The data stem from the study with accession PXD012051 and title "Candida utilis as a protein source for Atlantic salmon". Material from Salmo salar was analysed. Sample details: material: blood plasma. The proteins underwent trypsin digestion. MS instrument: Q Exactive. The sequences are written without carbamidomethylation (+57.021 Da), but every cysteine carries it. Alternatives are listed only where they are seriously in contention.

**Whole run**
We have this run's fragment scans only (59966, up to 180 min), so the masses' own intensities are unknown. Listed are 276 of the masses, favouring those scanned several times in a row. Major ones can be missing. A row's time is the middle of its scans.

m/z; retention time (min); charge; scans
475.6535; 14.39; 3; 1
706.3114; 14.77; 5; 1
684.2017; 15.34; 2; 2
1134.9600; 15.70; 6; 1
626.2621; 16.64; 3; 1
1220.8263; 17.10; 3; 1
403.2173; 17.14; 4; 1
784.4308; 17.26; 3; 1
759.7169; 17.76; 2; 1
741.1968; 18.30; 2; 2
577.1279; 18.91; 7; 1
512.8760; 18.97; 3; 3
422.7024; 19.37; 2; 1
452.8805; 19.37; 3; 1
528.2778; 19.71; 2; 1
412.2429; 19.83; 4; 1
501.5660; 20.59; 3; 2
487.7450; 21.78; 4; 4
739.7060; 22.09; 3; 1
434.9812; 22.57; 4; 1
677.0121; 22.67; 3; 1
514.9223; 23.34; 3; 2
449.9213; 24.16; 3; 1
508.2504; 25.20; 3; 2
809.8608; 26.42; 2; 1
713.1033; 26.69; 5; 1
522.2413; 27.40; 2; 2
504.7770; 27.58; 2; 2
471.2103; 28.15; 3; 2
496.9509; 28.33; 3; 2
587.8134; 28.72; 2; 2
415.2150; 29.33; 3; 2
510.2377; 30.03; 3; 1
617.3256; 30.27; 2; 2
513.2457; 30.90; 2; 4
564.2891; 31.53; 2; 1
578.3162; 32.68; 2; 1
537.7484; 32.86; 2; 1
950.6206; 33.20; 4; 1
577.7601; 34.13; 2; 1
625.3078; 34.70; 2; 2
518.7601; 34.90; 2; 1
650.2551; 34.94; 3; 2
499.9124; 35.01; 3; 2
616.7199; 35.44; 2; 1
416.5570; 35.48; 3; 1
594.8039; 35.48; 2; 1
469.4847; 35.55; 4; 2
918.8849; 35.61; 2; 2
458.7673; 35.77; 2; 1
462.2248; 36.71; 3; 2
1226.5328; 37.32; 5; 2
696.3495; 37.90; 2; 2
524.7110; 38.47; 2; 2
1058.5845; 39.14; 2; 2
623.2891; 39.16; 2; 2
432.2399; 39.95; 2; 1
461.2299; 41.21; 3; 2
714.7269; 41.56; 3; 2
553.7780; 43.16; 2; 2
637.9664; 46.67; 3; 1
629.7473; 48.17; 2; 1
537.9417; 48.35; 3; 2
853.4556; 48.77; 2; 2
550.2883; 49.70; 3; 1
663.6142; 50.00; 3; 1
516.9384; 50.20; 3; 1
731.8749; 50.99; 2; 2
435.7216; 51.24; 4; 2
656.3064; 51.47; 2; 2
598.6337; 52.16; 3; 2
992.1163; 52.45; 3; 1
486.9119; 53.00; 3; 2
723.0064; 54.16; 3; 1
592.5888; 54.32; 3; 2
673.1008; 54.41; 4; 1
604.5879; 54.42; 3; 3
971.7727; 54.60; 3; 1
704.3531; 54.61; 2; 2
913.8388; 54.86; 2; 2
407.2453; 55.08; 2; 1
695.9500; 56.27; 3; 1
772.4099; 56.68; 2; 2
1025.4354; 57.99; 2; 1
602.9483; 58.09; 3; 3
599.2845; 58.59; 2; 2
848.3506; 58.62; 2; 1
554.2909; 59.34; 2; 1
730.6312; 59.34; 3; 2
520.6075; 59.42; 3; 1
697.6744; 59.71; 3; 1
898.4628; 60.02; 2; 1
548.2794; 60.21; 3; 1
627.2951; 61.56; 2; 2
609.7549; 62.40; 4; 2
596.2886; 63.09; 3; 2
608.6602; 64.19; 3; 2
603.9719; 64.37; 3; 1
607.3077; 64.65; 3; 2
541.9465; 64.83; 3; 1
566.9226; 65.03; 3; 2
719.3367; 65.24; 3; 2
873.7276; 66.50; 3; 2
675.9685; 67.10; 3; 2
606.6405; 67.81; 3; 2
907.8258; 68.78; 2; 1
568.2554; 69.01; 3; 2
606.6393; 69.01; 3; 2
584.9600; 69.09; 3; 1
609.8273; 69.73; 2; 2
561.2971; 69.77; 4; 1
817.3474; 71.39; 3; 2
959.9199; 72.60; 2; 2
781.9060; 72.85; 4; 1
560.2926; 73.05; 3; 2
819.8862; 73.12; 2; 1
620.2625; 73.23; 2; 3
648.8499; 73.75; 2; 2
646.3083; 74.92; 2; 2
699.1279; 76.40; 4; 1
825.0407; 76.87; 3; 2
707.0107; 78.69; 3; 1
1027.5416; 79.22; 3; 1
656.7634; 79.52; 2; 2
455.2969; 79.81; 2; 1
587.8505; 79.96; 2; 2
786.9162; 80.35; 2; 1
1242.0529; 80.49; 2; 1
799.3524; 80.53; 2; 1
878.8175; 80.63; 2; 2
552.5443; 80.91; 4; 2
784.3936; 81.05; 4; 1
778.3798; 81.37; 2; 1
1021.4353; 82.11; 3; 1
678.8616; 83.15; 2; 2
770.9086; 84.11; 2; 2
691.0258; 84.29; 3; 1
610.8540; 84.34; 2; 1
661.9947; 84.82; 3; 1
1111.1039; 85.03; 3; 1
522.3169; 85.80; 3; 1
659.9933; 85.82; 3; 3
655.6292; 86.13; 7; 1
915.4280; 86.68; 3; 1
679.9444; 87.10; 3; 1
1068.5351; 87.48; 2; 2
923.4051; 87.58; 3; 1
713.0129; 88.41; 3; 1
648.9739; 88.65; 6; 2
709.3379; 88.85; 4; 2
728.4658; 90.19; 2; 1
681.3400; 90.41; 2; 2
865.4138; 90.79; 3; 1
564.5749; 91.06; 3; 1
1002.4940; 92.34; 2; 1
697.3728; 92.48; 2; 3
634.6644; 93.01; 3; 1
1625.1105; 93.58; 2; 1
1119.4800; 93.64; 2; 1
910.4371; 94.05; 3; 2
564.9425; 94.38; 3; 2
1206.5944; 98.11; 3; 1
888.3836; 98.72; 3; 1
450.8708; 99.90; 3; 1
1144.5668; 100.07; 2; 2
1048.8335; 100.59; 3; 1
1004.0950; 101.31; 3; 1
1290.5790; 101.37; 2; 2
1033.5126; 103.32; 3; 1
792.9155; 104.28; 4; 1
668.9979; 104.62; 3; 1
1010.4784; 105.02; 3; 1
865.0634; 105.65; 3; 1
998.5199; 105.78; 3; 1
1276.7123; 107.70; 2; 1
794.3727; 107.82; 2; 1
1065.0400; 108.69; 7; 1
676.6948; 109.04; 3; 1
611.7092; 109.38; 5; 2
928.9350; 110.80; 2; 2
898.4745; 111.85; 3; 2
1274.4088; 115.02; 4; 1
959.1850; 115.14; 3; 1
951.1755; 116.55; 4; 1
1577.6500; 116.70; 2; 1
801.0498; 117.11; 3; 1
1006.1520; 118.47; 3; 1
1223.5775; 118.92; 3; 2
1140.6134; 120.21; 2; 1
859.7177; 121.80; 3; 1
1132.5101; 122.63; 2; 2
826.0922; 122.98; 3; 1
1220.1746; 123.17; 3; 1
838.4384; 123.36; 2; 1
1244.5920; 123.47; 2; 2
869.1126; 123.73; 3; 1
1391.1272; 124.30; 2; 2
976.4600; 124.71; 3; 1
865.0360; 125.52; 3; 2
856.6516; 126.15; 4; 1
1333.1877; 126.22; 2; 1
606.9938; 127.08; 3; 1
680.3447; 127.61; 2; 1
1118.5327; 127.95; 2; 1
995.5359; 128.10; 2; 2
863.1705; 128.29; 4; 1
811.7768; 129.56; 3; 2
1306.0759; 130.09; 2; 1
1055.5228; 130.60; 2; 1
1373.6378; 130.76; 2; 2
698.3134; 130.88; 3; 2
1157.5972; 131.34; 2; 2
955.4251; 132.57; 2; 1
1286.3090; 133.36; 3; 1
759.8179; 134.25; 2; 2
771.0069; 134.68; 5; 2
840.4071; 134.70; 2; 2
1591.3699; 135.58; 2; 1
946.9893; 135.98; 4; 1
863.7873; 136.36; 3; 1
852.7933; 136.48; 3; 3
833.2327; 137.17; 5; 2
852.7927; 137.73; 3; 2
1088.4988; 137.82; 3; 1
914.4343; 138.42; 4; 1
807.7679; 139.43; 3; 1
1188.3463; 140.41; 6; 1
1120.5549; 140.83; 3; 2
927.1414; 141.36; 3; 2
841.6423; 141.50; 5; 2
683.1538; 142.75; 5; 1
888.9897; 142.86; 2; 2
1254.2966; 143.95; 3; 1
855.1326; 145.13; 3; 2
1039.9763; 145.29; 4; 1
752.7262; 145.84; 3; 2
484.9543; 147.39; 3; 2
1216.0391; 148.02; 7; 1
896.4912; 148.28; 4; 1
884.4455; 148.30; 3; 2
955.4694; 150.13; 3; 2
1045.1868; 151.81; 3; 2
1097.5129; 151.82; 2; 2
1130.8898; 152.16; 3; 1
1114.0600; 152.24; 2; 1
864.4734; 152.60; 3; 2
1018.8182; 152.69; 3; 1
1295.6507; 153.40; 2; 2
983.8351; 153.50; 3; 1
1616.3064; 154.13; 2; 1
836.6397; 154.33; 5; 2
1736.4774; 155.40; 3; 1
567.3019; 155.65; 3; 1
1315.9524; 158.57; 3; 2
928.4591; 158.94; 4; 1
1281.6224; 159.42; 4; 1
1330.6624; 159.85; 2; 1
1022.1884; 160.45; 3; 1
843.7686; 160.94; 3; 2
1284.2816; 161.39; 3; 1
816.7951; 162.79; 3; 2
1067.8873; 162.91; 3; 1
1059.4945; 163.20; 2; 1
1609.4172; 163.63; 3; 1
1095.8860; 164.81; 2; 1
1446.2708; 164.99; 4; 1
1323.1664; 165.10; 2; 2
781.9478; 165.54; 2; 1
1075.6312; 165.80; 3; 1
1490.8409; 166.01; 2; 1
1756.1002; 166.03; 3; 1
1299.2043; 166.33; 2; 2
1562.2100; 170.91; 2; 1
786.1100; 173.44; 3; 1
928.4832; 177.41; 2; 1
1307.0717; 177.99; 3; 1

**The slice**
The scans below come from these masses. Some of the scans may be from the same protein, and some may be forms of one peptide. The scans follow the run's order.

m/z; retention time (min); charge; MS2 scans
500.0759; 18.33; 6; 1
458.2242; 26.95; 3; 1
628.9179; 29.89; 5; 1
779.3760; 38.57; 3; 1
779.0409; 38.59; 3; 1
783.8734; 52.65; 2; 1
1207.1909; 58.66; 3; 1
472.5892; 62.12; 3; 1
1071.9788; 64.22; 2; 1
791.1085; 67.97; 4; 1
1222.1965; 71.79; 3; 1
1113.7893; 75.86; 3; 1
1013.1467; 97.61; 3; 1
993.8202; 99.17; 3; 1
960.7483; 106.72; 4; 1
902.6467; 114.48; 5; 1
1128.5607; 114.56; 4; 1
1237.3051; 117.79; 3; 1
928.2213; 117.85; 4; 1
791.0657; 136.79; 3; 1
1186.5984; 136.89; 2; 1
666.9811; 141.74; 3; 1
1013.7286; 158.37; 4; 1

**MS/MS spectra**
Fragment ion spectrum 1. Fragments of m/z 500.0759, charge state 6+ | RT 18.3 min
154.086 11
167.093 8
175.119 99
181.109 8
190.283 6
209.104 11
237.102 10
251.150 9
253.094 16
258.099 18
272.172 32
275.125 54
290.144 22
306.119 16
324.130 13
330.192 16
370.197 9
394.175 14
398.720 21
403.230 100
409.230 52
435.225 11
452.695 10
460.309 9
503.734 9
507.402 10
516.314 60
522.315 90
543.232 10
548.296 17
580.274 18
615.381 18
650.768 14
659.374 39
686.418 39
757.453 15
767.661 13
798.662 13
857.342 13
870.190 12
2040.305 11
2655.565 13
What each peak is:
| m/z | ion |
|---|---|
| 175.119 | y(1) |
| 522.315 | y(4) |
| 409.230 | y(3) |
| 659.374 | y(5) |
| 272.172 | y(2) |
| 398.720 | y(6)^2+ |
| 548.296 | y(9)^2+ |
| 330.192 | y(5)^2+ |
| 306.119 | internal GEH-H2O |
| 324.130 | internal GEH |
Ranking: {"VGEHNMQVKEGTEHDHAVAEHHIHPR picked at isotope +1": "85%", "anything else": "15%"}
Protein: Coagulation factor IX (f9b, A0A1S3RIB5)

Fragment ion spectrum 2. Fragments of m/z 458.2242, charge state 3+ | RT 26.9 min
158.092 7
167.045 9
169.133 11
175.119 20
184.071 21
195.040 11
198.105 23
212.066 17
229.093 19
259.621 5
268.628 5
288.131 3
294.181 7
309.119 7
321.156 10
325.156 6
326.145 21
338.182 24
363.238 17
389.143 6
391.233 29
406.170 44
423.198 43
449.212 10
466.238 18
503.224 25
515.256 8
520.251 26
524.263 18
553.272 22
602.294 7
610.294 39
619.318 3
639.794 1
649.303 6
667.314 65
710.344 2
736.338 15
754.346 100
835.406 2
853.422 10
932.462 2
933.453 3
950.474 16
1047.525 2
What each peak is:
| m/z | ion |
|---|---|
| 754.346 | y(7) |
| 667.314 | y(6) |
| 406.170 | b(4)-NH3 |
| 423.198 | b(4) |
| 610.294 | y(5) |
| 391.233 | internal PPPV |
| 520.251 | b(5) |
| 503.224 | b(5)-NH3 |
| 338.182 | y(2) |
| 553.272 | y(4) |
| 326.145 | b(3) |
| 175.119 | y(1) |
| 229.093 | b(2) |
| 524.263 | y(10)^2+ |
| 466.238 | y(3) |
| 212.066 | b(2)-NH3 |
| 950.474 | y(9) |
| 736.338 | y(7)-H2O |
| 853.422 | y(8) |
| 321.156 | y(2)-NH3 |
| 449.212 | y(3)-NH3 |
| 515.256 | y(10)-H2O^2+ |
| 602.294 | b(6)-NH3 |
| 309.119 | b(3)-NH3 |
| 158.092 | y(1)-NH3 |
| 294.181 | internal PPV |
| 649.303 | y(6)-H2O |
| 325.156 | y(6)-H2O^2+ |
| 268.628 | y(4)-NH3^2+ |
| 619.318 | b(6) |
| 932.462 | y(9)-H2O |
| 1047.525 | y(10) |
| 835.406 | y(8)-H2O |
Ranking: {"NNPPPVSGGSQYR": "99%"}
Protein: Fibrinogen beta chain (LOC106578170, A0A1S3NAJ7)

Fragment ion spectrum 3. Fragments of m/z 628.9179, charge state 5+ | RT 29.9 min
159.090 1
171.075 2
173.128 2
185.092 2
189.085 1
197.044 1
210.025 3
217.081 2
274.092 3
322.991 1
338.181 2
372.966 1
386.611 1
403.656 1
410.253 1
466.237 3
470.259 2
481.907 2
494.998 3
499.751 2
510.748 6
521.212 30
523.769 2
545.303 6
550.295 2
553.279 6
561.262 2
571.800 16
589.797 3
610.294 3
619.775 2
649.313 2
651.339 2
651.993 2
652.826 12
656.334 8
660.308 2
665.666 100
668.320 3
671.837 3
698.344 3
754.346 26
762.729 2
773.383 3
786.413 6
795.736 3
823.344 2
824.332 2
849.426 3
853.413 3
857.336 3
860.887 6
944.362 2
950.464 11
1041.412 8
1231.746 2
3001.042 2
What each peak is:
| m/z | ion |
|---|---|
| 665.666 | b(18)^3+ |
| 754.346 | y(7) |
| 950.464 | y(9) |
| 553.279 | y(4) |
| 610.294 | y(5) |
| 853.413 | y(8) |
| 589.797 | b(11)^2+ |
| 466.237 | y(3) |
| 795.736 | b(22)^3+ |
| 217.081 | internal SE |
| 762.729 | b(21)^3+ |
| 338.181 | y(2) |
| 649.313 | y(6)-H2O |
| 189.085 | internal SE-CO |
Ranking: {"GHRPLSRGSETYTPARNNPPPVSGGSQYR picked at isotope +2": "50%", "GHRPLSRGSETYTPARN[Deamidated]NPPPVSGGSQYR picked at isotope +1": "20%", "GHRPLSRGSETYTPARNN[Deamidated]PPPVSGGSQYR picked at isotope +1": "20%"}
Either deamidation, or the instrument picked a heavier isotope.
Protein: Fibrinogen beta chain (LOC106578170, A0A1S3NAJ7)

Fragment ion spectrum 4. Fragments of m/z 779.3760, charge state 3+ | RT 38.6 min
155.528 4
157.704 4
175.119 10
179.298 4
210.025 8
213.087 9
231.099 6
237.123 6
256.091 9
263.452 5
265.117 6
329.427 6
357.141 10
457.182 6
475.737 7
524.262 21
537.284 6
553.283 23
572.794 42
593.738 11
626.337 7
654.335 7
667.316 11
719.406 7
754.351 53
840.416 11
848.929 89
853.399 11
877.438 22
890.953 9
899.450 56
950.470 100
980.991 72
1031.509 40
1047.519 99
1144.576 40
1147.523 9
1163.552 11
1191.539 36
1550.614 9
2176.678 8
What each peak is:
| m/z | ion |
|---|---|
| 950.470 | y(9) |
| 1047.519 | y(10) |
| 848.929 | y(16)^2+ |
| 980.991 | y(18)^2+ |
| 899.450 | y(17)^2+ |
| 754.351 | y(7) |
| 572.794 | y(11)^2+ |
| 1144.576 | y(11) |
| 1031.509 | y(19)^2+ |
| 1191.539 | b(11) |
| 553.283 | internal PARNN |
| 524.262 | y(10)^2+ |
| 1163.552 | a(11) |
| 667.316 | y(6) |
| 840.416 | y(16)-NH3^2+ |
| 175.119 | y(1) |
| 357.141 | b(4)-H2O |
| 256.091 | b(3)-H2O |
| 213.087 | internal ET-H2O |
| 475.737 | y(9)^2+ |
| 265.117 | internal TY |
| 231.099 | internal ET |
| 237.123 | internal TY-CO |
Ranking: {"GSETYTPARNNPPPVSGGSQYR picked at isotope +1": "99%"}
Protein: Fibrinogen beta chain (LOC106578170, A0A1S3NAJ7)

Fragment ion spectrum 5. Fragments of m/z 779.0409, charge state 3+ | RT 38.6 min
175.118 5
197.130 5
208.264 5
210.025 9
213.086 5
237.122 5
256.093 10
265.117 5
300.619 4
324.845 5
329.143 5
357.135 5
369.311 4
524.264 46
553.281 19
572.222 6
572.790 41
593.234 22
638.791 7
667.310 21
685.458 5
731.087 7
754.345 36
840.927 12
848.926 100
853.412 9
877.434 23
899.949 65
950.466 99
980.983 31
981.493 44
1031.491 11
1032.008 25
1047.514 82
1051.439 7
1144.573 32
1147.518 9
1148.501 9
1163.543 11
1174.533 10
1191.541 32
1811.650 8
Against scan 2, this peptide measures about 962.45 Da heavier. Shared peaks include scan 2's y(1), y(6), y(7), y(8), y(9), y(10) and y(10)^2+. Shifted by that mass: scan 2's b(2) to 1191.541 (b(11) here).
What each peak is:
| m/z | ion |
|---|---|
| 848.926 | y(16)^2+ |
| 950.466 | y(9) |
| 1047.514 | y(10) |
| 524.264 | y(10)^2+ |
| 981.493 | y(18)^2+ iso1 |
| 572.790 | y(11)^2+ |
| 754.345 | y(7) |
| 1191.541 | b(11) |
| 1144.573 | y(11) |
| 980.983 | y(18)^2+ |
| 667.310 | y(6) |
| 553.281 | internal PARNN |
| 1163.543 | a(11) |
| 256.093 | b(3)-H2O |
| 853.412 | y(8) |
| 237.122 | internal TY-CO |
| 265.117 | internal TY |
| 175.118 | y(1) |
| 357.135 | b(4)-H2O |
| 197.130 | internal PV |
Ranking: {"GSETYTPARNNPPPVSGGSQYR": "99%"}
Protein: Fibrinogen beta chain (LOC106578170, A0A1S3NAJ7)

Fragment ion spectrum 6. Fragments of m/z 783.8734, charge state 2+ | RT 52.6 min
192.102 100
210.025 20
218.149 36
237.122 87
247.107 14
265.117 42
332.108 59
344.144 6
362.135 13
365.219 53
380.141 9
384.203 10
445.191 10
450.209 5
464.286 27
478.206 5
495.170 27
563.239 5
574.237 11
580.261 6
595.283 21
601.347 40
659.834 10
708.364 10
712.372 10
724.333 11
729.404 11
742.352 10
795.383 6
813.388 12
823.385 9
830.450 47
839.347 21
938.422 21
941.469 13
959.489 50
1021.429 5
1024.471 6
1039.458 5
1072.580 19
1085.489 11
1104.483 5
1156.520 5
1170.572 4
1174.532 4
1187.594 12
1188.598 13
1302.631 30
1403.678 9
What each peak is:
| m/z | ion |
|---|---|
| 237.122 | a(2) |
| 332.108 | internal TDD |
| 365.219 | y(3) |
| 959.489 | y(8) |
| 830.450 | y(7) |
| 265.117 | b(2) |
| 601.347 | y(5) |
| 218.149 | y(2) |
| 1302.631 | y(11) |
| 464.286 | y(4) |
| 495.170 | b(4) |
| 1072.580 | y(9) |
| 247.107 | b(2)-H2O |
| 362.135 | b(3)-H2O |
| 1188.598 | y(10) iso1 |
| 1187.594 | y(10) |
| 729.404 | y(6) |
| 712.372 | y(6)-NH3 |
| 445.191 | internal TDDL |
| 384.203 | internal HVF |
| 380.141 | b(3) |
| 1403.678 | y(12) |
| 344.144 | internal DDL |
| 1170.572 | y(10)-NH3 |
Ranking: {"YTDDLETQHVFAK": "99%"}
Protein: a variant or close relative of Fibrinogen beta chain (LOC106578170, A0A1S3NAJ7)

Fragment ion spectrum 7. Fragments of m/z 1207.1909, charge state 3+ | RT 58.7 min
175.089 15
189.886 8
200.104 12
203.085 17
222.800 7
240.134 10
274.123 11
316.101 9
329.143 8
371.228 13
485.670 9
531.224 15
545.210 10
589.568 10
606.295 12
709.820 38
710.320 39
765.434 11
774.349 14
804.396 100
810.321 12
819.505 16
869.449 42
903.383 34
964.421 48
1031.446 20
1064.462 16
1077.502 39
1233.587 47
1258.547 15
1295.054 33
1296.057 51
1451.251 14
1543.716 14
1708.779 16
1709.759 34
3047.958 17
What each peak is:
| m/z | ion |
|---|---|
| 804.396 | y(7) |
| 964.421 | y(8) |
| 1233.587 | y(11) |
| 1077.502 | y(9) |
| 903.383 | b(8) |
| 1295.054 | y(24)^2+ |
| 1031.446 | b(9) |
| 203.085 | b(2) |
| 1708.779 | y(15) |
| 531.224 | b(5) |
| 175.089 | a(2) |
| 774.349 | b(7) |
| 371.228 | y(3)-H2O |
| 606.295 | y(5) |
| 200.104 | internal AQ |
| 274.123 | b(3) |
| 329.143 | internal AQE |
Ranking: {"AMAQEKDEQPEAGGCTHASEQMGVLCPTGCELK": "90%"}
Protein: Fibrinogen beta chain (LOC106578170, A0A1S3NAJ7)

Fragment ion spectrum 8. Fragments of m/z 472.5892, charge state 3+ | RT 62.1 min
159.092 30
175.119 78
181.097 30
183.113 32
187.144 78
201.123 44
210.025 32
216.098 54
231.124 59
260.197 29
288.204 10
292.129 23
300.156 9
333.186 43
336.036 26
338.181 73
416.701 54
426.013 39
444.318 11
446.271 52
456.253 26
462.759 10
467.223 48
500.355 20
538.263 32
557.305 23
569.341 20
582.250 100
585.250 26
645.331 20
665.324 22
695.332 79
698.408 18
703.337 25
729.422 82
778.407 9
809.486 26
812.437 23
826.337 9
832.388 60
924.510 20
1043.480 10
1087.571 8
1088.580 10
What each peak is:
| m/z | ion |
|---|---|
| 187.144 | y(3)^2+ |
| 201.123 | b(2) |
| 183.113 | b(2)-H2O |
| 260.197 | y(2) |
| 809.486 | y(7) |
| 924.510 | y(8) |
| 444.318 | y(4) |
| 462.759 | y(8)^2+ |
| 1088.580 | y(9) iso1 |
| 1043.480 | b(9) |
| 1087.571 | y(9) |
Ranking: {"ISQYN[Deamidated]HDIALLK": "98%"}
Protein: Coagulation factor IX (f9b, A0A1S3RIB5)

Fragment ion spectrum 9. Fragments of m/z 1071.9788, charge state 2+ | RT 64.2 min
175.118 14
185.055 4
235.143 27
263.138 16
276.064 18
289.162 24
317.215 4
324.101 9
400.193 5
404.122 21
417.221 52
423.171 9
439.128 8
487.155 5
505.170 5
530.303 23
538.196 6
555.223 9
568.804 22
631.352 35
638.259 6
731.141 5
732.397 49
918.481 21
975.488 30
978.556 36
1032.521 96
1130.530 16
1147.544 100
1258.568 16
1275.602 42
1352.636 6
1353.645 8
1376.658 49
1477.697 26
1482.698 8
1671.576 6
What each peak is:
| m/z | ion |
|---|---|
| 1147.544 | y(10) |
| 1032.521 | y(9) |
| 417.221 | y(3) |
| 732.397 | y(6) |
| 1376.658 | y(12) |
| 1275.602 | y(11) |
| 631.352 | y(5) |
| 975.488 | y(8) |
| 235.143 | a(2) |
| 1477.697 | y(13) |
| 289.162 | y(2) |
| 530.303 | y(4) |
| 404.122 | internal CDQ |
| 918.481 | y(7) |
| 276.064 | internal CD |
| 1130.530 | y(10)-NH3 |
| 1258.568 | y(11)-NH3 |
| 263.138 | b(2) |
| 175.118 | y(1) |
| 423.171 | b(3) |
| 324.101 | internal YC |
| 439.128 | internal YCD |
| 538.196 | b(4) |
| 505.170 | internal CDQT |
| 400.193 | y(3)-NH3 |
Ranking: {"VYCDQTTQN[Deamidated]GGWTTIQNR": "99%"}
Protein: a variant or close relative of Fibrinogen beta chain (LOC106578170, A0A1S3NAJ7)

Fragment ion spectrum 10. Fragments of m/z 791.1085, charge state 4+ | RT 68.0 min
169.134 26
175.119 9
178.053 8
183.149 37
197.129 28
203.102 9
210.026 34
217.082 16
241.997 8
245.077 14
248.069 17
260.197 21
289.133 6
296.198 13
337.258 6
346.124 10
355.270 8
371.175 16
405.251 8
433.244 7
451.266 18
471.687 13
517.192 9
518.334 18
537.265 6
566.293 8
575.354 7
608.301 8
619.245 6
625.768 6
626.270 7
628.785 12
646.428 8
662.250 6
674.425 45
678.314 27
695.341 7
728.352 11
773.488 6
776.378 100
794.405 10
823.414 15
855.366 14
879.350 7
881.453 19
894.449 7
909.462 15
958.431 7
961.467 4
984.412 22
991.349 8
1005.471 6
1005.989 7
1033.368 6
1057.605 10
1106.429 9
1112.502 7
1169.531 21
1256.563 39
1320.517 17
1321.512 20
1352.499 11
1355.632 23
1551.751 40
What each peak is:
| m/z | ion |
|---|---|
| 776.378 | y(13)^2+ |
| 1551.751 | y(13) |
| 1256.563 | y(10) |
| 197.129 | internal PV |
| 678.314 | y(11)^2+ |
| 169.134 | internal PV-CO |
| 1355.632 | y(11) |
| 984.412 | y(7) |
| 1169.531 | y(9) |
| 881.453 | y(15)^2+ |
| 451.266 | y(3) |
| 248.069 | internal SC |
| 217.082 | a(2) |
| 371.175 | internal CPI |
| 245.077 | b(2) |
| 855.366 | y(6) |
| 296.198 | internal PVV |
| 628.785 | y(10)^2+ |
| 517.192 | b(8)-H2O^2+ |
| 175.119 | y(1) |
| 566.293 | y(4) |
| 1112.502 | y(8) |
| 695.341 | y(5) |
| 289.133 | internal CK |
| 1033.368 | b(8)-H2O |
| 662.250 | b(5) |
| 619.245 | b(10)^2+ |
| 961.467 | y(16)^2+ |
Ranking: {"DECKEQCTVSCPIPVVSGKECEDIYR picked at isotope +3": "99%"}
Protein: a variant or close relative of Fibrinogen beta chain (LOC106578170, A0A1S3NAJ7)

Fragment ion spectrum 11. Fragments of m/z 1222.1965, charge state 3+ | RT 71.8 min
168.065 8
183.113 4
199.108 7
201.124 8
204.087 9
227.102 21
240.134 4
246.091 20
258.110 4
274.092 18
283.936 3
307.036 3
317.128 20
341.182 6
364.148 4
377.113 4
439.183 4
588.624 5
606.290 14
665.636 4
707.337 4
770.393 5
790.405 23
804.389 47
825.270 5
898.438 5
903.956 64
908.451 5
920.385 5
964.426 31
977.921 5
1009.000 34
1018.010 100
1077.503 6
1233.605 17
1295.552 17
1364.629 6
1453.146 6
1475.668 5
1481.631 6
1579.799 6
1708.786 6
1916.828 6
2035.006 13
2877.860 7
What each peak is:
| m/z | ion |
|---|---|
| 804.389 | y(7) |
| 964.426 | y(8) |
| 317.128 | internal QMG |
| 1233.605 | y(11) |
| 606.290 | y(5) |
| 1364.629 | y(12) |
| 1077.503 | y(9) |
| 1708.786 | y(15) |
| 1475.668 | y(13)-NH3 |
| 707.337 | y(6) |
| 258.110 | internal EAG |
Ranking: {"GTEQEKEEQPEAGGCTH[Oxidation]ASEQMGVLCPTGCELK picked at isotope +1": "50%", "GTEQEKEEQP[Oxidation]EAGGCTHASEQMGVLCPTGCELK picked at isotope +1": "35%"}
The doubt is over which residue is modified.
Protein: a variant or close relative of Fibrinogen beta chain (LOC106578170, A0A1S3NAJ7)

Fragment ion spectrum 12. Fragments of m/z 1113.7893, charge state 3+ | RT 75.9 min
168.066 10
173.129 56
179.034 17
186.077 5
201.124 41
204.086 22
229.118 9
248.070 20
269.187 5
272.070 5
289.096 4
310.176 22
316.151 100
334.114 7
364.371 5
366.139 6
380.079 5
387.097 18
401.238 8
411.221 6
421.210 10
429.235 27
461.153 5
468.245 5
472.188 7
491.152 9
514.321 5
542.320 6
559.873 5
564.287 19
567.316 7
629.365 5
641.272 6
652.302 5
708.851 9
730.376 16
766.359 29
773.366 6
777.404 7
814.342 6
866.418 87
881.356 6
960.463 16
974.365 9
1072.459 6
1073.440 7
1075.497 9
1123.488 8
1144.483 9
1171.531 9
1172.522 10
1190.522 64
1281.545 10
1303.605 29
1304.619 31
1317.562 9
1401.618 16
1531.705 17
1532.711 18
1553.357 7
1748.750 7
What each peak is:
| m/z | ion |
|---|---|
| 310.176 | y(2) |
| 387.097 | b(3) |
| 1281.545 | y(11) |
| 1144.483 | y(10) |
| 974.365 | y(8) |
| 1073.440 | y(9) |
| 641.272 | y(11)^2+ |
| 814.342 | y(7) |
| 272.070 | b(2) |
| 468.245 | y(4) |
Ranking: {"[Gln->pyro-Glu]-QCDINNGGCSHFCVLNAQHAVCDCATGYK": "90%"}
Protein: Coagulation factor IX (f9b, A0A1S3RIB5)

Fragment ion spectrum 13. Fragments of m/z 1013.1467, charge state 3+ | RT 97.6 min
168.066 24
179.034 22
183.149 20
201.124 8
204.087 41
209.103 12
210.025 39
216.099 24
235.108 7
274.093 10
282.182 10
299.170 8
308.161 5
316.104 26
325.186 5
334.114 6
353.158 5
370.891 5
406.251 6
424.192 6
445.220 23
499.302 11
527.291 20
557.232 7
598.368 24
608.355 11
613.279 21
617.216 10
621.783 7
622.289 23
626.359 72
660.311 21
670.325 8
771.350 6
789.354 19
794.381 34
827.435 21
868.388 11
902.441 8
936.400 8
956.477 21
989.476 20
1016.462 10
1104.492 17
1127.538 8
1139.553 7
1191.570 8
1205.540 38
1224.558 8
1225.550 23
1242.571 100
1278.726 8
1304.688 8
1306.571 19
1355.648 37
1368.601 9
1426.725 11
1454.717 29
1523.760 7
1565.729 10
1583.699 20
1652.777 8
What each peak is:
| m/z | ion |
|---|---|
| 1242.571 | b(11) |
| 626.359 | b(5) |
| 1205.540 | y(11) |
| 1355.648 | b(12) |
| 1454.717 | b(13) |
| 216.099 | internal SQ |
| 598.368 | a(5) |
| 1225.550 | b(11)-NH3 |
| 445.220 | y(4) |
| 827.435 | b(7) |
| 956.477 | b(8) |
| 613.279 | b(11)-NH3^2+ |
| 660.311 | y(6) |
| 989.476 | y(9) |
| 527.291 | b(4) |
| 1583.699 | y(14) |
| 789.354 | y(7) |
| 1104.492 | y(10) |
| 209.103 | internal HA |
| 608.355 | b(5)-H2O |
| 1426.725 | a(13) |
| 1016.462 | b(18)-NH3^2+ |
| 1368.601 | y(12) |
| 902.441 | y(8) |
| 1224.558 | b(11)-H2O |
| 1127.538 | b(10) |
| 1652.777 | b(15)-NH3 |
| 201.124 | internal SL |
| 1523.760 | b(14)-H2O |
| 621.783 | b(11)^2+ |
| 424.192 | internal SQHA |
| 771.350 | y(7)-H2O |
| 308.161 | y(3) |
| 353.158 | internal SQH |
Ranking: {"ERQLVSNENGDLVSQYTDSLESQHAFA": "99%"}
Protein: Fibrinogen beta chain (LOC106578170, A0A1S3NAJ7)

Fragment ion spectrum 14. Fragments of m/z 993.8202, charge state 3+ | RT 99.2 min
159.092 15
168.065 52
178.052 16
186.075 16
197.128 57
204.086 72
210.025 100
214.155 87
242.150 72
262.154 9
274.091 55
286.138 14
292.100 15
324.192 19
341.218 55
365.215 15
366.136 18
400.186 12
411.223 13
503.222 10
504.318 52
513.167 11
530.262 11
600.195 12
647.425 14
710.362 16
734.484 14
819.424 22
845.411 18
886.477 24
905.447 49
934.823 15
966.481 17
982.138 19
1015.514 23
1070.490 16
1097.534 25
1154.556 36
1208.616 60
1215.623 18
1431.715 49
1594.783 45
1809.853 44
What each peak is:
| m/z | ion |
|---|---|
| 214.155 | a(2) |
| 242.150 | b(2) |
| 341.218 | b(3) |
| 905.447 | y(15)^2+ |
| 1809.853 | y(15) |
| 1154.556 | y(20)^2+ |
| 1097.534 | y(19)^2+ |
| 324.192 | b(3)-NH3 |
| 1070.490 | b(10) |
| 365.215 | y(3) |
| 286.138 | internal GDL |
| 411.223 | b(4)-NH3 |
Ranking: {"QLVSNENGDLVSRYTDDLETQHVFAK picked at isotope +1": "60%", "anything else": "40%"}
Protein: a variant or close relative of Fibrinogen beta chain (LOC106578170, A0A1S3NAJ7), if the peptide is right

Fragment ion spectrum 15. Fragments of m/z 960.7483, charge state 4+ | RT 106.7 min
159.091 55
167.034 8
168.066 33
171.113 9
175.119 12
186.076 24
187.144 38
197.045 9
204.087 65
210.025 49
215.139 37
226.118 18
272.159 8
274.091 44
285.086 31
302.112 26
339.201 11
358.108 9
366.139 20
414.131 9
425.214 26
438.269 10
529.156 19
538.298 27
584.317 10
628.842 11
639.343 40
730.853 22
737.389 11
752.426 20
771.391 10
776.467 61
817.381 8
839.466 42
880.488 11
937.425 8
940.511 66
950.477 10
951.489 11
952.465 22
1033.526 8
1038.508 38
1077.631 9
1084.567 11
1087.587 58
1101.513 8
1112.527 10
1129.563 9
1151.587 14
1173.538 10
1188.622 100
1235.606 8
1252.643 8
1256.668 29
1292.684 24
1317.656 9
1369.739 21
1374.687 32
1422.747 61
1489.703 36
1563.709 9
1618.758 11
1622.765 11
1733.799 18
What each peak is:
| m/z | ion |
|---|---|
| 776.467 | y(6) |
| 159.091 | Imm-W |
| 187.144 | a(2) |
| 215.139 | b(2) |
| 1256.668 | b(13) |
| 1369.739 | b(14) |
| 339.201 | internal PLQ |
| 880.488 | b(9) |
| 628.842 | b(13)^2+ |
| 584.317 | b(12)-H2O^2+ |
| 438.269 | y(3) |
| 1317.656 | y(25)-H2O^2+ |
| 1077.631 | y(9) |
| 1033.526 | y(20)^2+ |
| 272.159 | b(3) |
Ranking: {"LTGGRPQVAFSAALWDTGDAAGNTGPFTTSIPLQYKK picked at isotope +3": "55%", "anything else": "45%"}
Protein: Complement C1q-like protein 2 isoform X1 (LOC106601034, A0A1S3R8C1), if the peptide is right

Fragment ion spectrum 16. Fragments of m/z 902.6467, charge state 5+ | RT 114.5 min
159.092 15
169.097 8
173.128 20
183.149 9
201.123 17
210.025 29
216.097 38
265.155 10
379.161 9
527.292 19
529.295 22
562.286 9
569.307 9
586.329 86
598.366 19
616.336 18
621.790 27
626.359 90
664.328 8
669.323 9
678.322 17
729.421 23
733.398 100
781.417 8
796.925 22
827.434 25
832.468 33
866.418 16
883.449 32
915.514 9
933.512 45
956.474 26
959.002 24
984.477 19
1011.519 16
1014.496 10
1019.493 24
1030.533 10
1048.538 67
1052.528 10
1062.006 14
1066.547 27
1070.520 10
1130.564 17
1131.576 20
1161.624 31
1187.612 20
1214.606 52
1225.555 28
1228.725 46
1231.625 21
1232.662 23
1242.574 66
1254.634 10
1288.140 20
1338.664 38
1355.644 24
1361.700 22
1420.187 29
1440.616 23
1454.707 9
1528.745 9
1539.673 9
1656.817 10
What each peak is:
| m/z | ion |
|---|---|
| 733.398 | y(6) |
| 626.359 | b(5) |
| 586.329 | y(5) |
| 1048.538 | y(9) |
| 1242.574 | b(11) |
| 933.512 | y(8) |
| 216.097 | internal SQ |
| 1338.664 | y(24)^2+ |
| 832.468 | y(7) |
| 1161.624 | y(10) |
| 1420.187 | y(25)^2+ |
| 621.790 | b(11)^2+ |
| 956.474 | b(8) |
| 827.434 | b(7) |
| 1355.644 | b(12) |
| 1232.662 | y(11) |
| 1361.700 | y(12) |
| 173.128 | internal SL-CO |
| 1288.140 | y(23)^2+ |
| 527.292 | b(4) |
| 598.366 | a(5) |
| 1130.564 | y(20)^2+ |
| 678.322 | b(12)^2+ |
| 201.123 | internal SL |
| 1070.520 | b(9) |
| 1030.533 | y(9)-H2O |
| 1454.707 | b(13) |
| 569.307 | y(5)-NH3 |
| 669.323 | b(12)-H2O^2+ |
| 379.161 | internal SQY |
Ranking: {"ERQLVSNENGDLVSQYTDSLESQHAFAKEAIDTVFPSNIR picked at isotope +1": "98%"}
Protein: Fibrinogen beta chain (LOC106578170, A0A1S3NAJ7)

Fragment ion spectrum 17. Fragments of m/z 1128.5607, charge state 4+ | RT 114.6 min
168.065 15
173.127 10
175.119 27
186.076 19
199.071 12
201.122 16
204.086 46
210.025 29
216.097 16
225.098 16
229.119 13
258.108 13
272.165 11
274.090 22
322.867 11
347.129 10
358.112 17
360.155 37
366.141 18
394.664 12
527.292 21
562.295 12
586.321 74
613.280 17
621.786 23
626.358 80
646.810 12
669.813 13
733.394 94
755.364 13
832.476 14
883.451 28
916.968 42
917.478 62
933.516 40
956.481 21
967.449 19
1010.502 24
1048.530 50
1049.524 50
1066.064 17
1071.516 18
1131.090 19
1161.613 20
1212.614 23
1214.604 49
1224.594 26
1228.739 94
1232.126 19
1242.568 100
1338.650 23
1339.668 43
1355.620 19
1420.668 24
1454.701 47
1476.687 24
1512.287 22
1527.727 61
What each peak is:
| m/z | ion |
|---|---|
| 1242.568 | b(11) |
| 733.394 | y(6) |
| 626.358 | b(5) |
| 586.321 | y(5) |
| 1527.727 | y(27)^2+ |
| 1048.530 | y(9) |
| 1454.701 | b(13) |
| 933.516 | y(8) |
| 175.119 | y(1) |
| 621.786 | b(11)^2+ |
| 1338.650 | y(24)^2+ |
| 956.481 | b(8) |
| 527.292 | b(4) |
| 1161.613 | y(10) |
| 1355.620 | b(12) |
| 967.449 | b(17)^2+ |
| 1066.064 | y(19)^2+ |
| 613.280 | b(11)-NH3^2+ |
| 201.122 | internal SL |
| 216.097 | internal SQ |
| 832.476 | y(7) |
| 669.813 | b(12)-NH3^2+ |
| 229.119 | internal DL |
| 173.127 | internal SL-CO |
Ranking: {"ERQLVSNENGDLVSQYTDSLESQHAFAKEAIDTVFPSNIR picked at isotope +3": "90%"}
Protein: Fibrinogen beta chain (LOC106578170, A0A1S3NAJ7)

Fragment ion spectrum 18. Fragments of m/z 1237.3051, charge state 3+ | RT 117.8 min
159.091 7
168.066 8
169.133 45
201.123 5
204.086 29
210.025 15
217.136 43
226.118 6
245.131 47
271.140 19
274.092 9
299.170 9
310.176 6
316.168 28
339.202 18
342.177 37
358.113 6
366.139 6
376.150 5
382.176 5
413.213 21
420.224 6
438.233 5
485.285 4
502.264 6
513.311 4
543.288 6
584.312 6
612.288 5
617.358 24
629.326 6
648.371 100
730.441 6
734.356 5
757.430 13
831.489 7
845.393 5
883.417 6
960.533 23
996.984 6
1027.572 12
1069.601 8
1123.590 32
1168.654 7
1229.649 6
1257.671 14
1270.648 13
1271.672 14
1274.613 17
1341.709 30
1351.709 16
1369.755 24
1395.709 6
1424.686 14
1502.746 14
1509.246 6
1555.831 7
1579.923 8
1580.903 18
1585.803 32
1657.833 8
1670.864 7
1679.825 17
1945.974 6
What each peak is:
| m/z | ion |
|---|---|
| 648.371 | y(5) |
| 1369.755 | b(14) |
| 339.202 | internal PLQ |
| 1351.709 | y(12) |
| 1027.572 | b(10) |
| 299.170 | internal QVA |
| 159.091 | Imm-W |
| 1670.864 | b(16) |
| 1555.831 | b(15) |
| 502.264 | internal PLQY |
| 420.224 | y(3)-H2O |
| 543.288 | internal PQVAF |
| 310.176 | y(2) |
| 584.312 | b(12)-H2O^2+ |
| 438.233 | y(3) |
| 485.285 | b(5) |
Ranking: {"LTGGRPQVAFSAALWDTGDAAGNTGPFTTSIPLQYK picked at isotope +1": "85%", "LTGGRPQVAFSAALWDTGDAAGN[Deamidated]TGPFTTSIPLQYK": "5%"}
Either deamidation, or the instrument picked a heavier isotope.
Protein: Complement C1q-like protein 2 isoform X1 (LOC106601034, A0A1S3R8C1)

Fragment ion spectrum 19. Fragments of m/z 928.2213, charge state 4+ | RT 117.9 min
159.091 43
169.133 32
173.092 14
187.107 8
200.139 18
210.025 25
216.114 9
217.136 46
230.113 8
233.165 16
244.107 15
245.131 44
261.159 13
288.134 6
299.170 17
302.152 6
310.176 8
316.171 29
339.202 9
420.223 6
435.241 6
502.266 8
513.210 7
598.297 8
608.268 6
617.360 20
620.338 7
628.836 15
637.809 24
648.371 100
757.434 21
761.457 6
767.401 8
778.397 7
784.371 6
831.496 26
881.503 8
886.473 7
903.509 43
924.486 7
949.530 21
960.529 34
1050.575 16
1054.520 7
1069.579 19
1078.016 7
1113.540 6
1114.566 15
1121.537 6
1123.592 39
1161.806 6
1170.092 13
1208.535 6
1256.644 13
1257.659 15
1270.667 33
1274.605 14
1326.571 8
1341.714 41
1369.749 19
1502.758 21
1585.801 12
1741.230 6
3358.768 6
What each peak is:
| m/z | ion |
|---|---|
| 648.371 | y(5) |
| 159.091 | Imm-W |
| 316.171 | y(5)-NH3^2+ |
| 949.530 | y(8) |
| 1369.749 | b(14) |
| 299.170 | internal QVA |
| 1050.575 | y(9) |
| 628.836 | b(13)^2+ |
| 339.202 | internal PLQ |
| 230.113 | internal SAA |
| 310.176 | y(2) |
| 502.266 | internal PLQY |
| 620.338 | b(13)-NH3^2+ |
| 886.473 | b(17)^2+ |
| 761.457 | y(6) |
| 420.223 | y(3)-H2O |
| 302.152 | internal GPF |
Ranking: {"LTGGRPQVAFSAALWDTGDAAGNTGPFTTSIPLQYK picked at isotope +1": "45%", "LTGGRPQVAFSAALWDTGDAAGN[Deamidated]TGPFTTSIPLQYK": "15%", "anything else": "40%"}
Either deamidation, or the instrument picked a heavier isotope.
Protein: Complement C1q-like protein 2 isoform X1 (LOC106601034, A0A1S3R8C1), if the peptide is right

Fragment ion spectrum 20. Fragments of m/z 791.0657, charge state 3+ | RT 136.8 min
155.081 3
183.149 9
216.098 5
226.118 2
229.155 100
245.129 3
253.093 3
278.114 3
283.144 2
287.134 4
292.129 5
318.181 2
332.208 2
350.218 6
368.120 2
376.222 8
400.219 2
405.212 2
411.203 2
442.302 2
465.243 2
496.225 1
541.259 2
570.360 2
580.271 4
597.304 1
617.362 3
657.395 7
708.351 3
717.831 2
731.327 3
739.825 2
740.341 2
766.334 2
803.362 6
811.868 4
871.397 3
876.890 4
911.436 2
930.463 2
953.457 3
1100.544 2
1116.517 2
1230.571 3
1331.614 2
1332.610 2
What each peak is:
| m/z | ion |
|---|---|
| 229.155 | y(2) |
| 376.222 | y(3) |
| 803.362 | b(14)-NH3^2+ |
| 350.218 | b(3) |
| 292.129 | internal FSG |
| 216.098 | internal NT |
| 876.890 | b(15)-NH3^2+ |
| 580.271 | b(5) |
| 811.868 | b(14)^2+ |
| 953.457 | b(8) |
| 253.093 | internal HD |
| 731.327 | b(12)-NH3^2+ |
| 278.114 | internal NY |
| 245.129 | internal FP |
| 1230.571 | b(10) |
| 368.120 | internal HDD |
| 1116.517 | b(9) |
| 465.243 | b(4) |
| 405.212 | internal SGFL |
| 318.181 | internal GFL |
| 1332.610 | b(11) iso1 |
| 332.208 | b(3)-H2O |
| 411.203 | b(7)-H2O^2+ |
| 1331.614 | b(11) |
Ranking: {"LVHDDKMNYNTFSGFLLFPI": "99%"}
Protein: Complement C1q-like protein 2 isoform X1 (LOC106601034, A0A1S3R8C1)

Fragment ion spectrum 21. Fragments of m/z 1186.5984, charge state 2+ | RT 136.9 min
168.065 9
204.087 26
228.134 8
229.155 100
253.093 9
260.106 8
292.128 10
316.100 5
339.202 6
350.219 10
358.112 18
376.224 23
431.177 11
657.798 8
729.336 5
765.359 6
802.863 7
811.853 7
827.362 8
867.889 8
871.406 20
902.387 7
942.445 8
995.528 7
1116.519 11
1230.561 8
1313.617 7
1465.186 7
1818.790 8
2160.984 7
What each peak is:
| m/z | ion |
|---|---|
| 229.155 | y(2) |
| 376.224 | y(3) |
| 1116.519 | b(9) |
| 292.128 | internal FSG |
| 350.219 | b(3) |
| 253.093 | internal HD |
| 657.798 | b(11)-NH3^2+ |
| 1230.561 | b(10) |
| 802.863 | b(14)-H2O^2+ |
Ranking: {"LVHDDKMNYNTFSGFLLFPI picked at isotope +1": "90%"}
Protein: Complement C1q-like protein 2 isoform X1 (LOC106601034, A0A1S3R8C1)

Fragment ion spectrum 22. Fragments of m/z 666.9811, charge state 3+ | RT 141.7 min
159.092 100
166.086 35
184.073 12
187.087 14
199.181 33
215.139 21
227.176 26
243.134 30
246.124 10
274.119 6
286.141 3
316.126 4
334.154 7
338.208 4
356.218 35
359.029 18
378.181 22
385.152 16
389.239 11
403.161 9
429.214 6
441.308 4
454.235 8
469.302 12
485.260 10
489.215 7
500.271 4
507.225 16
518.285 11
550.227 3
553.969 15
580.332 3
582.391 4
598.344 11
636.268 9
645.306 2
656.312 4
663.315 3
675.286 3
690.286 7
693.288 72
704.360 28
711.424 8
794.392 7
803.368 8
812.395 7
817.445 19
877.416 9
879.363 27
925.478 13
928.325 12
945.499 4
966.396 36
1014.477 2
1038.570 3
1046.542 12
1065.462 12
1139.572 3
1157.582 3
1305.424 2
What each peak is:
| m/z | ion |
|---|---|
| 159.092 | Imm-W |
| 693.288 | y(6) |
| 966.396 | y(8) |
| 879.363 | y(7) |
| 378.181 | y(3) |
| 215.139 | internal LT |
| 507.225 | y(4) |
| 385.152 | b(3)-H2O |
| 1065.462 | y(9) |
| 246.124 | internal SW-CO |
| 636.268 | y(5) |
| 403.161 | b(3) |
| 803.368 | b(7)-H2O |
| 334.154 | internal WF |
| 489.215 | y(4)-H2O |
| 274.119 | internal SW |
| 663.315 | b(5) |
| 550.227 | b(4) |
| 675.286 | y(6)-H2O |
| 645.306 | b(5)-H2O |
Ranking: {"DTWFLTGIVSWGEECAK": "99%"}
Protein: Coagulation factor IX (f9b, A0A1S3RIB5)
Apparently also in the isolation window: ILEIIELQTQIWELEK (3+), giving b(2) 227.176, b(3) 356.218, y(3) 389.239, b(4) 469.302, y(4) 518.285, y(5) 704.360, b(6) 711.424, y(6) 817.445, y(7) 945.499

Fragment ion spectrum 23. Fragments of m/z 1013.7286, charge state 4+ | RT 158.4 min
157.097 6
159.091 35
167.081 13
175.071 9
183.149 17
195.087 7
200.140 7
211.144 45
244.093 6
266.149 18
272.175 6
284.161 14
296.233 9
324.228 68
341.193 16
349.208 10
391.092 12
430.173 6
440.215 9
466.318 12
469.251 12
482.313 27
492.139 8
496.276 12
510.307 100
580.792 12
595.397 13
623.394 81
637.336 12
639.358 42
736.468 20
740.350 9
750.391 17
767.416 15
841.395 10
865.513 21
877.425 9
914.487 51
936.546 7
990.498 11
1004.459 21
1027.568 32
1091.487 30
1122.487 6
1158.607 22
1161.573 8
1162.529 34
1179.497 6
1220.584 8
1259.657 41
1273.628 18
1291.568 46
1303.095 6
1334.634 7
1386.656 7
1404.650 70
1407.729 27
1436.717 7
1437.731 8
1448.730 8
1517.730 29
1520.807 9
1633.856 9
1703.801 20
What each peak is:
| m/z | ion |
|---|---|
| 914.487 | y(8) |
| 639.358 | y(6) |
| 1259.657 | y(11) |
| 159.091 | Imm-W |
| 1027.568 | y(9) |
| 1158.607 | y(10) |
| 266.149 | internal PSV-H2O |
| 750.391 | y(7)-NH3 |
| 341.193 | y(3) |
| 767.416 | y(7) |
| 284.161 | internal PSV |
| 391.092 | internal CDD |
| 469.251 | y(4) |
| 440.215 | b(5)-H2O |
| 175.071 | b(2) |
| 1633.856 | y(14) |
| 492.139 | internal CDDT |
| 1220.584 | b(11) |
| 1334.634 | b(12) |
| 430.173 | internal WEN |
Ranking: {"SSPSVLFTHYTNLYCDDTWENLFTMLFQGLQGHK picked at isotope +2": "90%"}
Protein: Vitronectin b isoform X1 (vtnb, A0ABM3EP01)

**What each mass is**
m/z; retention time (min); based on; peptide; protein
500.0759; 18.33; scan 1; VGEHNMQVKEGTEHDHAVAEHHIHPR picked at isotope +1; f9b
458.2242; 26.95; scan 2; NNPPPVSGGSQYR; Fibrinogen beta chain (A0A1S3NAJ7)
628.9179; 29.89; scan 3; GHRPLSRGSETYTPARNNPPPVSGGSQYR picked at isotope +2 (uncertain); Fibrinogen beta chain (A0A1S3NAJ7)
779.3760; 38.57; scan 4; GSETYTPARNNPPPVSGGSQYR picked at isotope +1; Fibrinogen beta chain (A0A1S3NAJ7)
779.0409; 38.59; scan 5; GSETYTPARNNPPPVSGGSQYR; Fibrinogen beta chain (A0A1S3NAJ7)
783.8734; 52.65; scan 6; YTDDLETQHVFAK; a variant or close relative of Fibrinogen beta chain (A0A1S3NAJ7)
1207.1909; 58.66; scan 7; AMAQEKDEQPEAGGCTHASEQMGVLCPTGCELK; Fibrinogen beta chain (A0A1S3NAJ7)
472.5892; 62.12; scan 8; ISQYN[Deamidated]HDIALLK; f9b
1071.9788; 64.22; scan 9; VYCDQTTQN[Deamidated]GGWTTIQNR; a variant or close relative of Fibrinogen beta chain (A0A1S3NAJ7)
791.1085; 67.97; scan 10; DECKEQCTVSCPIPVVSGKECEDIYR picked at isotope +3; a variant or close relative of Fibrinogen beta chain (A0A1S3NAJ7)
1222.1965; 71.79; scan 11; GTEQEKEEQPEAGGCTH[Oxidation]ASEQMGVLCPTGCELK picked at isotope +1 (site uncertain); a variant or close relative of Fibrinogen beta chain (A0A1S3NAJ7)
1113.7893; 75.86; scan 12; [Gln->pyro-Glu]-QCDINNGGCSHFCVLNAQHAVCDCATGYK; f9b
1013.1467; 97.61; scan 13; ERQLVSNENGDLVSQYTDSLESQHAFA; Fibrinogen beta chain (A0A1S3NAJ7)
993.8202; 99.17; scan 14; QLVSNENGDLVSRYTDDLETQHVFAK picked at isotope +1 (uncertain); a variant or close relative of Fibrinogen beta chain (A0A1S3NAJ7), if the peptide is right
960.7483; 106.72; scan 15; LTGGRPQVAFSAALWDTGDAAGNTGPFTTSIPLQYKK picked at isotope +3 (uncertain); Complement C1q-like protein 2 isoform X1 (A0A1S3R8C1), if the peptide is right
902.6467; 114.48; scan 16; ERQLVSNENGDLVSQYTDSLESQHAFAKEAIDTVFPSNIR picked at isotope +1; Fibrinogen beta chain (A0A1S3NAJ7)
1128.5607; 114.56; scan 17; ERQLVSNENGDLVSQYTDSLESQHAFAKEAIDTVFPSNIR picked at isotope +3; Fibrinogen beta chain (A0A1S3NAJ7)
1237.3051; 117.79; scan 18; LTGGRPQVAFSAALWDTGDAAGNTGPFTTSIPLQYK picked at isotope +1; Complement C1q-like protein 2 isoform X1 (A0A1S3R8C1)
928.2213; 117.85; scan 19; LTGGRPQVAFSAALWDTGDAAGNTGPFTTSIPLQYK picked at isotope +1 (only a guess); Complement C1q-like protein 2 isoform X1 (A0A1S3R8C1), if the peptide is right
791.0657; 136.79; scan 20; LVHDDKMNYNTFSGFLLFPI; Complement C1q-like protein 2 isoform X1 (A0A1S3R8C1)
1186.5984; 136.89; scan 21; LVHDDKMNYNTFSGFLLFPI picked at isotope +1; Complement C1q-like protein 2 isoform X1 (A0A1S3R8C1)
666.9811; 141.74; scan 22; DTWFLTGIVSWGEECAK; f9b
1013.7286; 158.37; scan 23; SSPSVLFTHYTNLYCDDTWENLFTMLFQGLQGHK picked at isotope +2; vtnb

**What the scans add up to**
- Scans 1, 8, 12 and 22: 4 peptides of Coagulation factor IX (f9b, A0A1S3RIB5). These scans cover residues 130-158, 332-357, 362-373 and 475-491 of its 525 residues.
- Scans 2, 3, 4, 5, 6, 7, 9, 10, 11, 13, 16 and 17: 10 peptides of Fibrinogen beta chain (LOC106578170, A0A1S3NAJ7) or of its close relatives. Scan 14 may belong here too.
- Scans 18, 20 and 21: 2 peptides of Complement C1q-like protein 2 isoform X1 (LOC106601034, A0A1S3R8C1). These scans cover residues 94-129 and 219-238 of its 238 residues. Scans 15 and 19 may belong here too.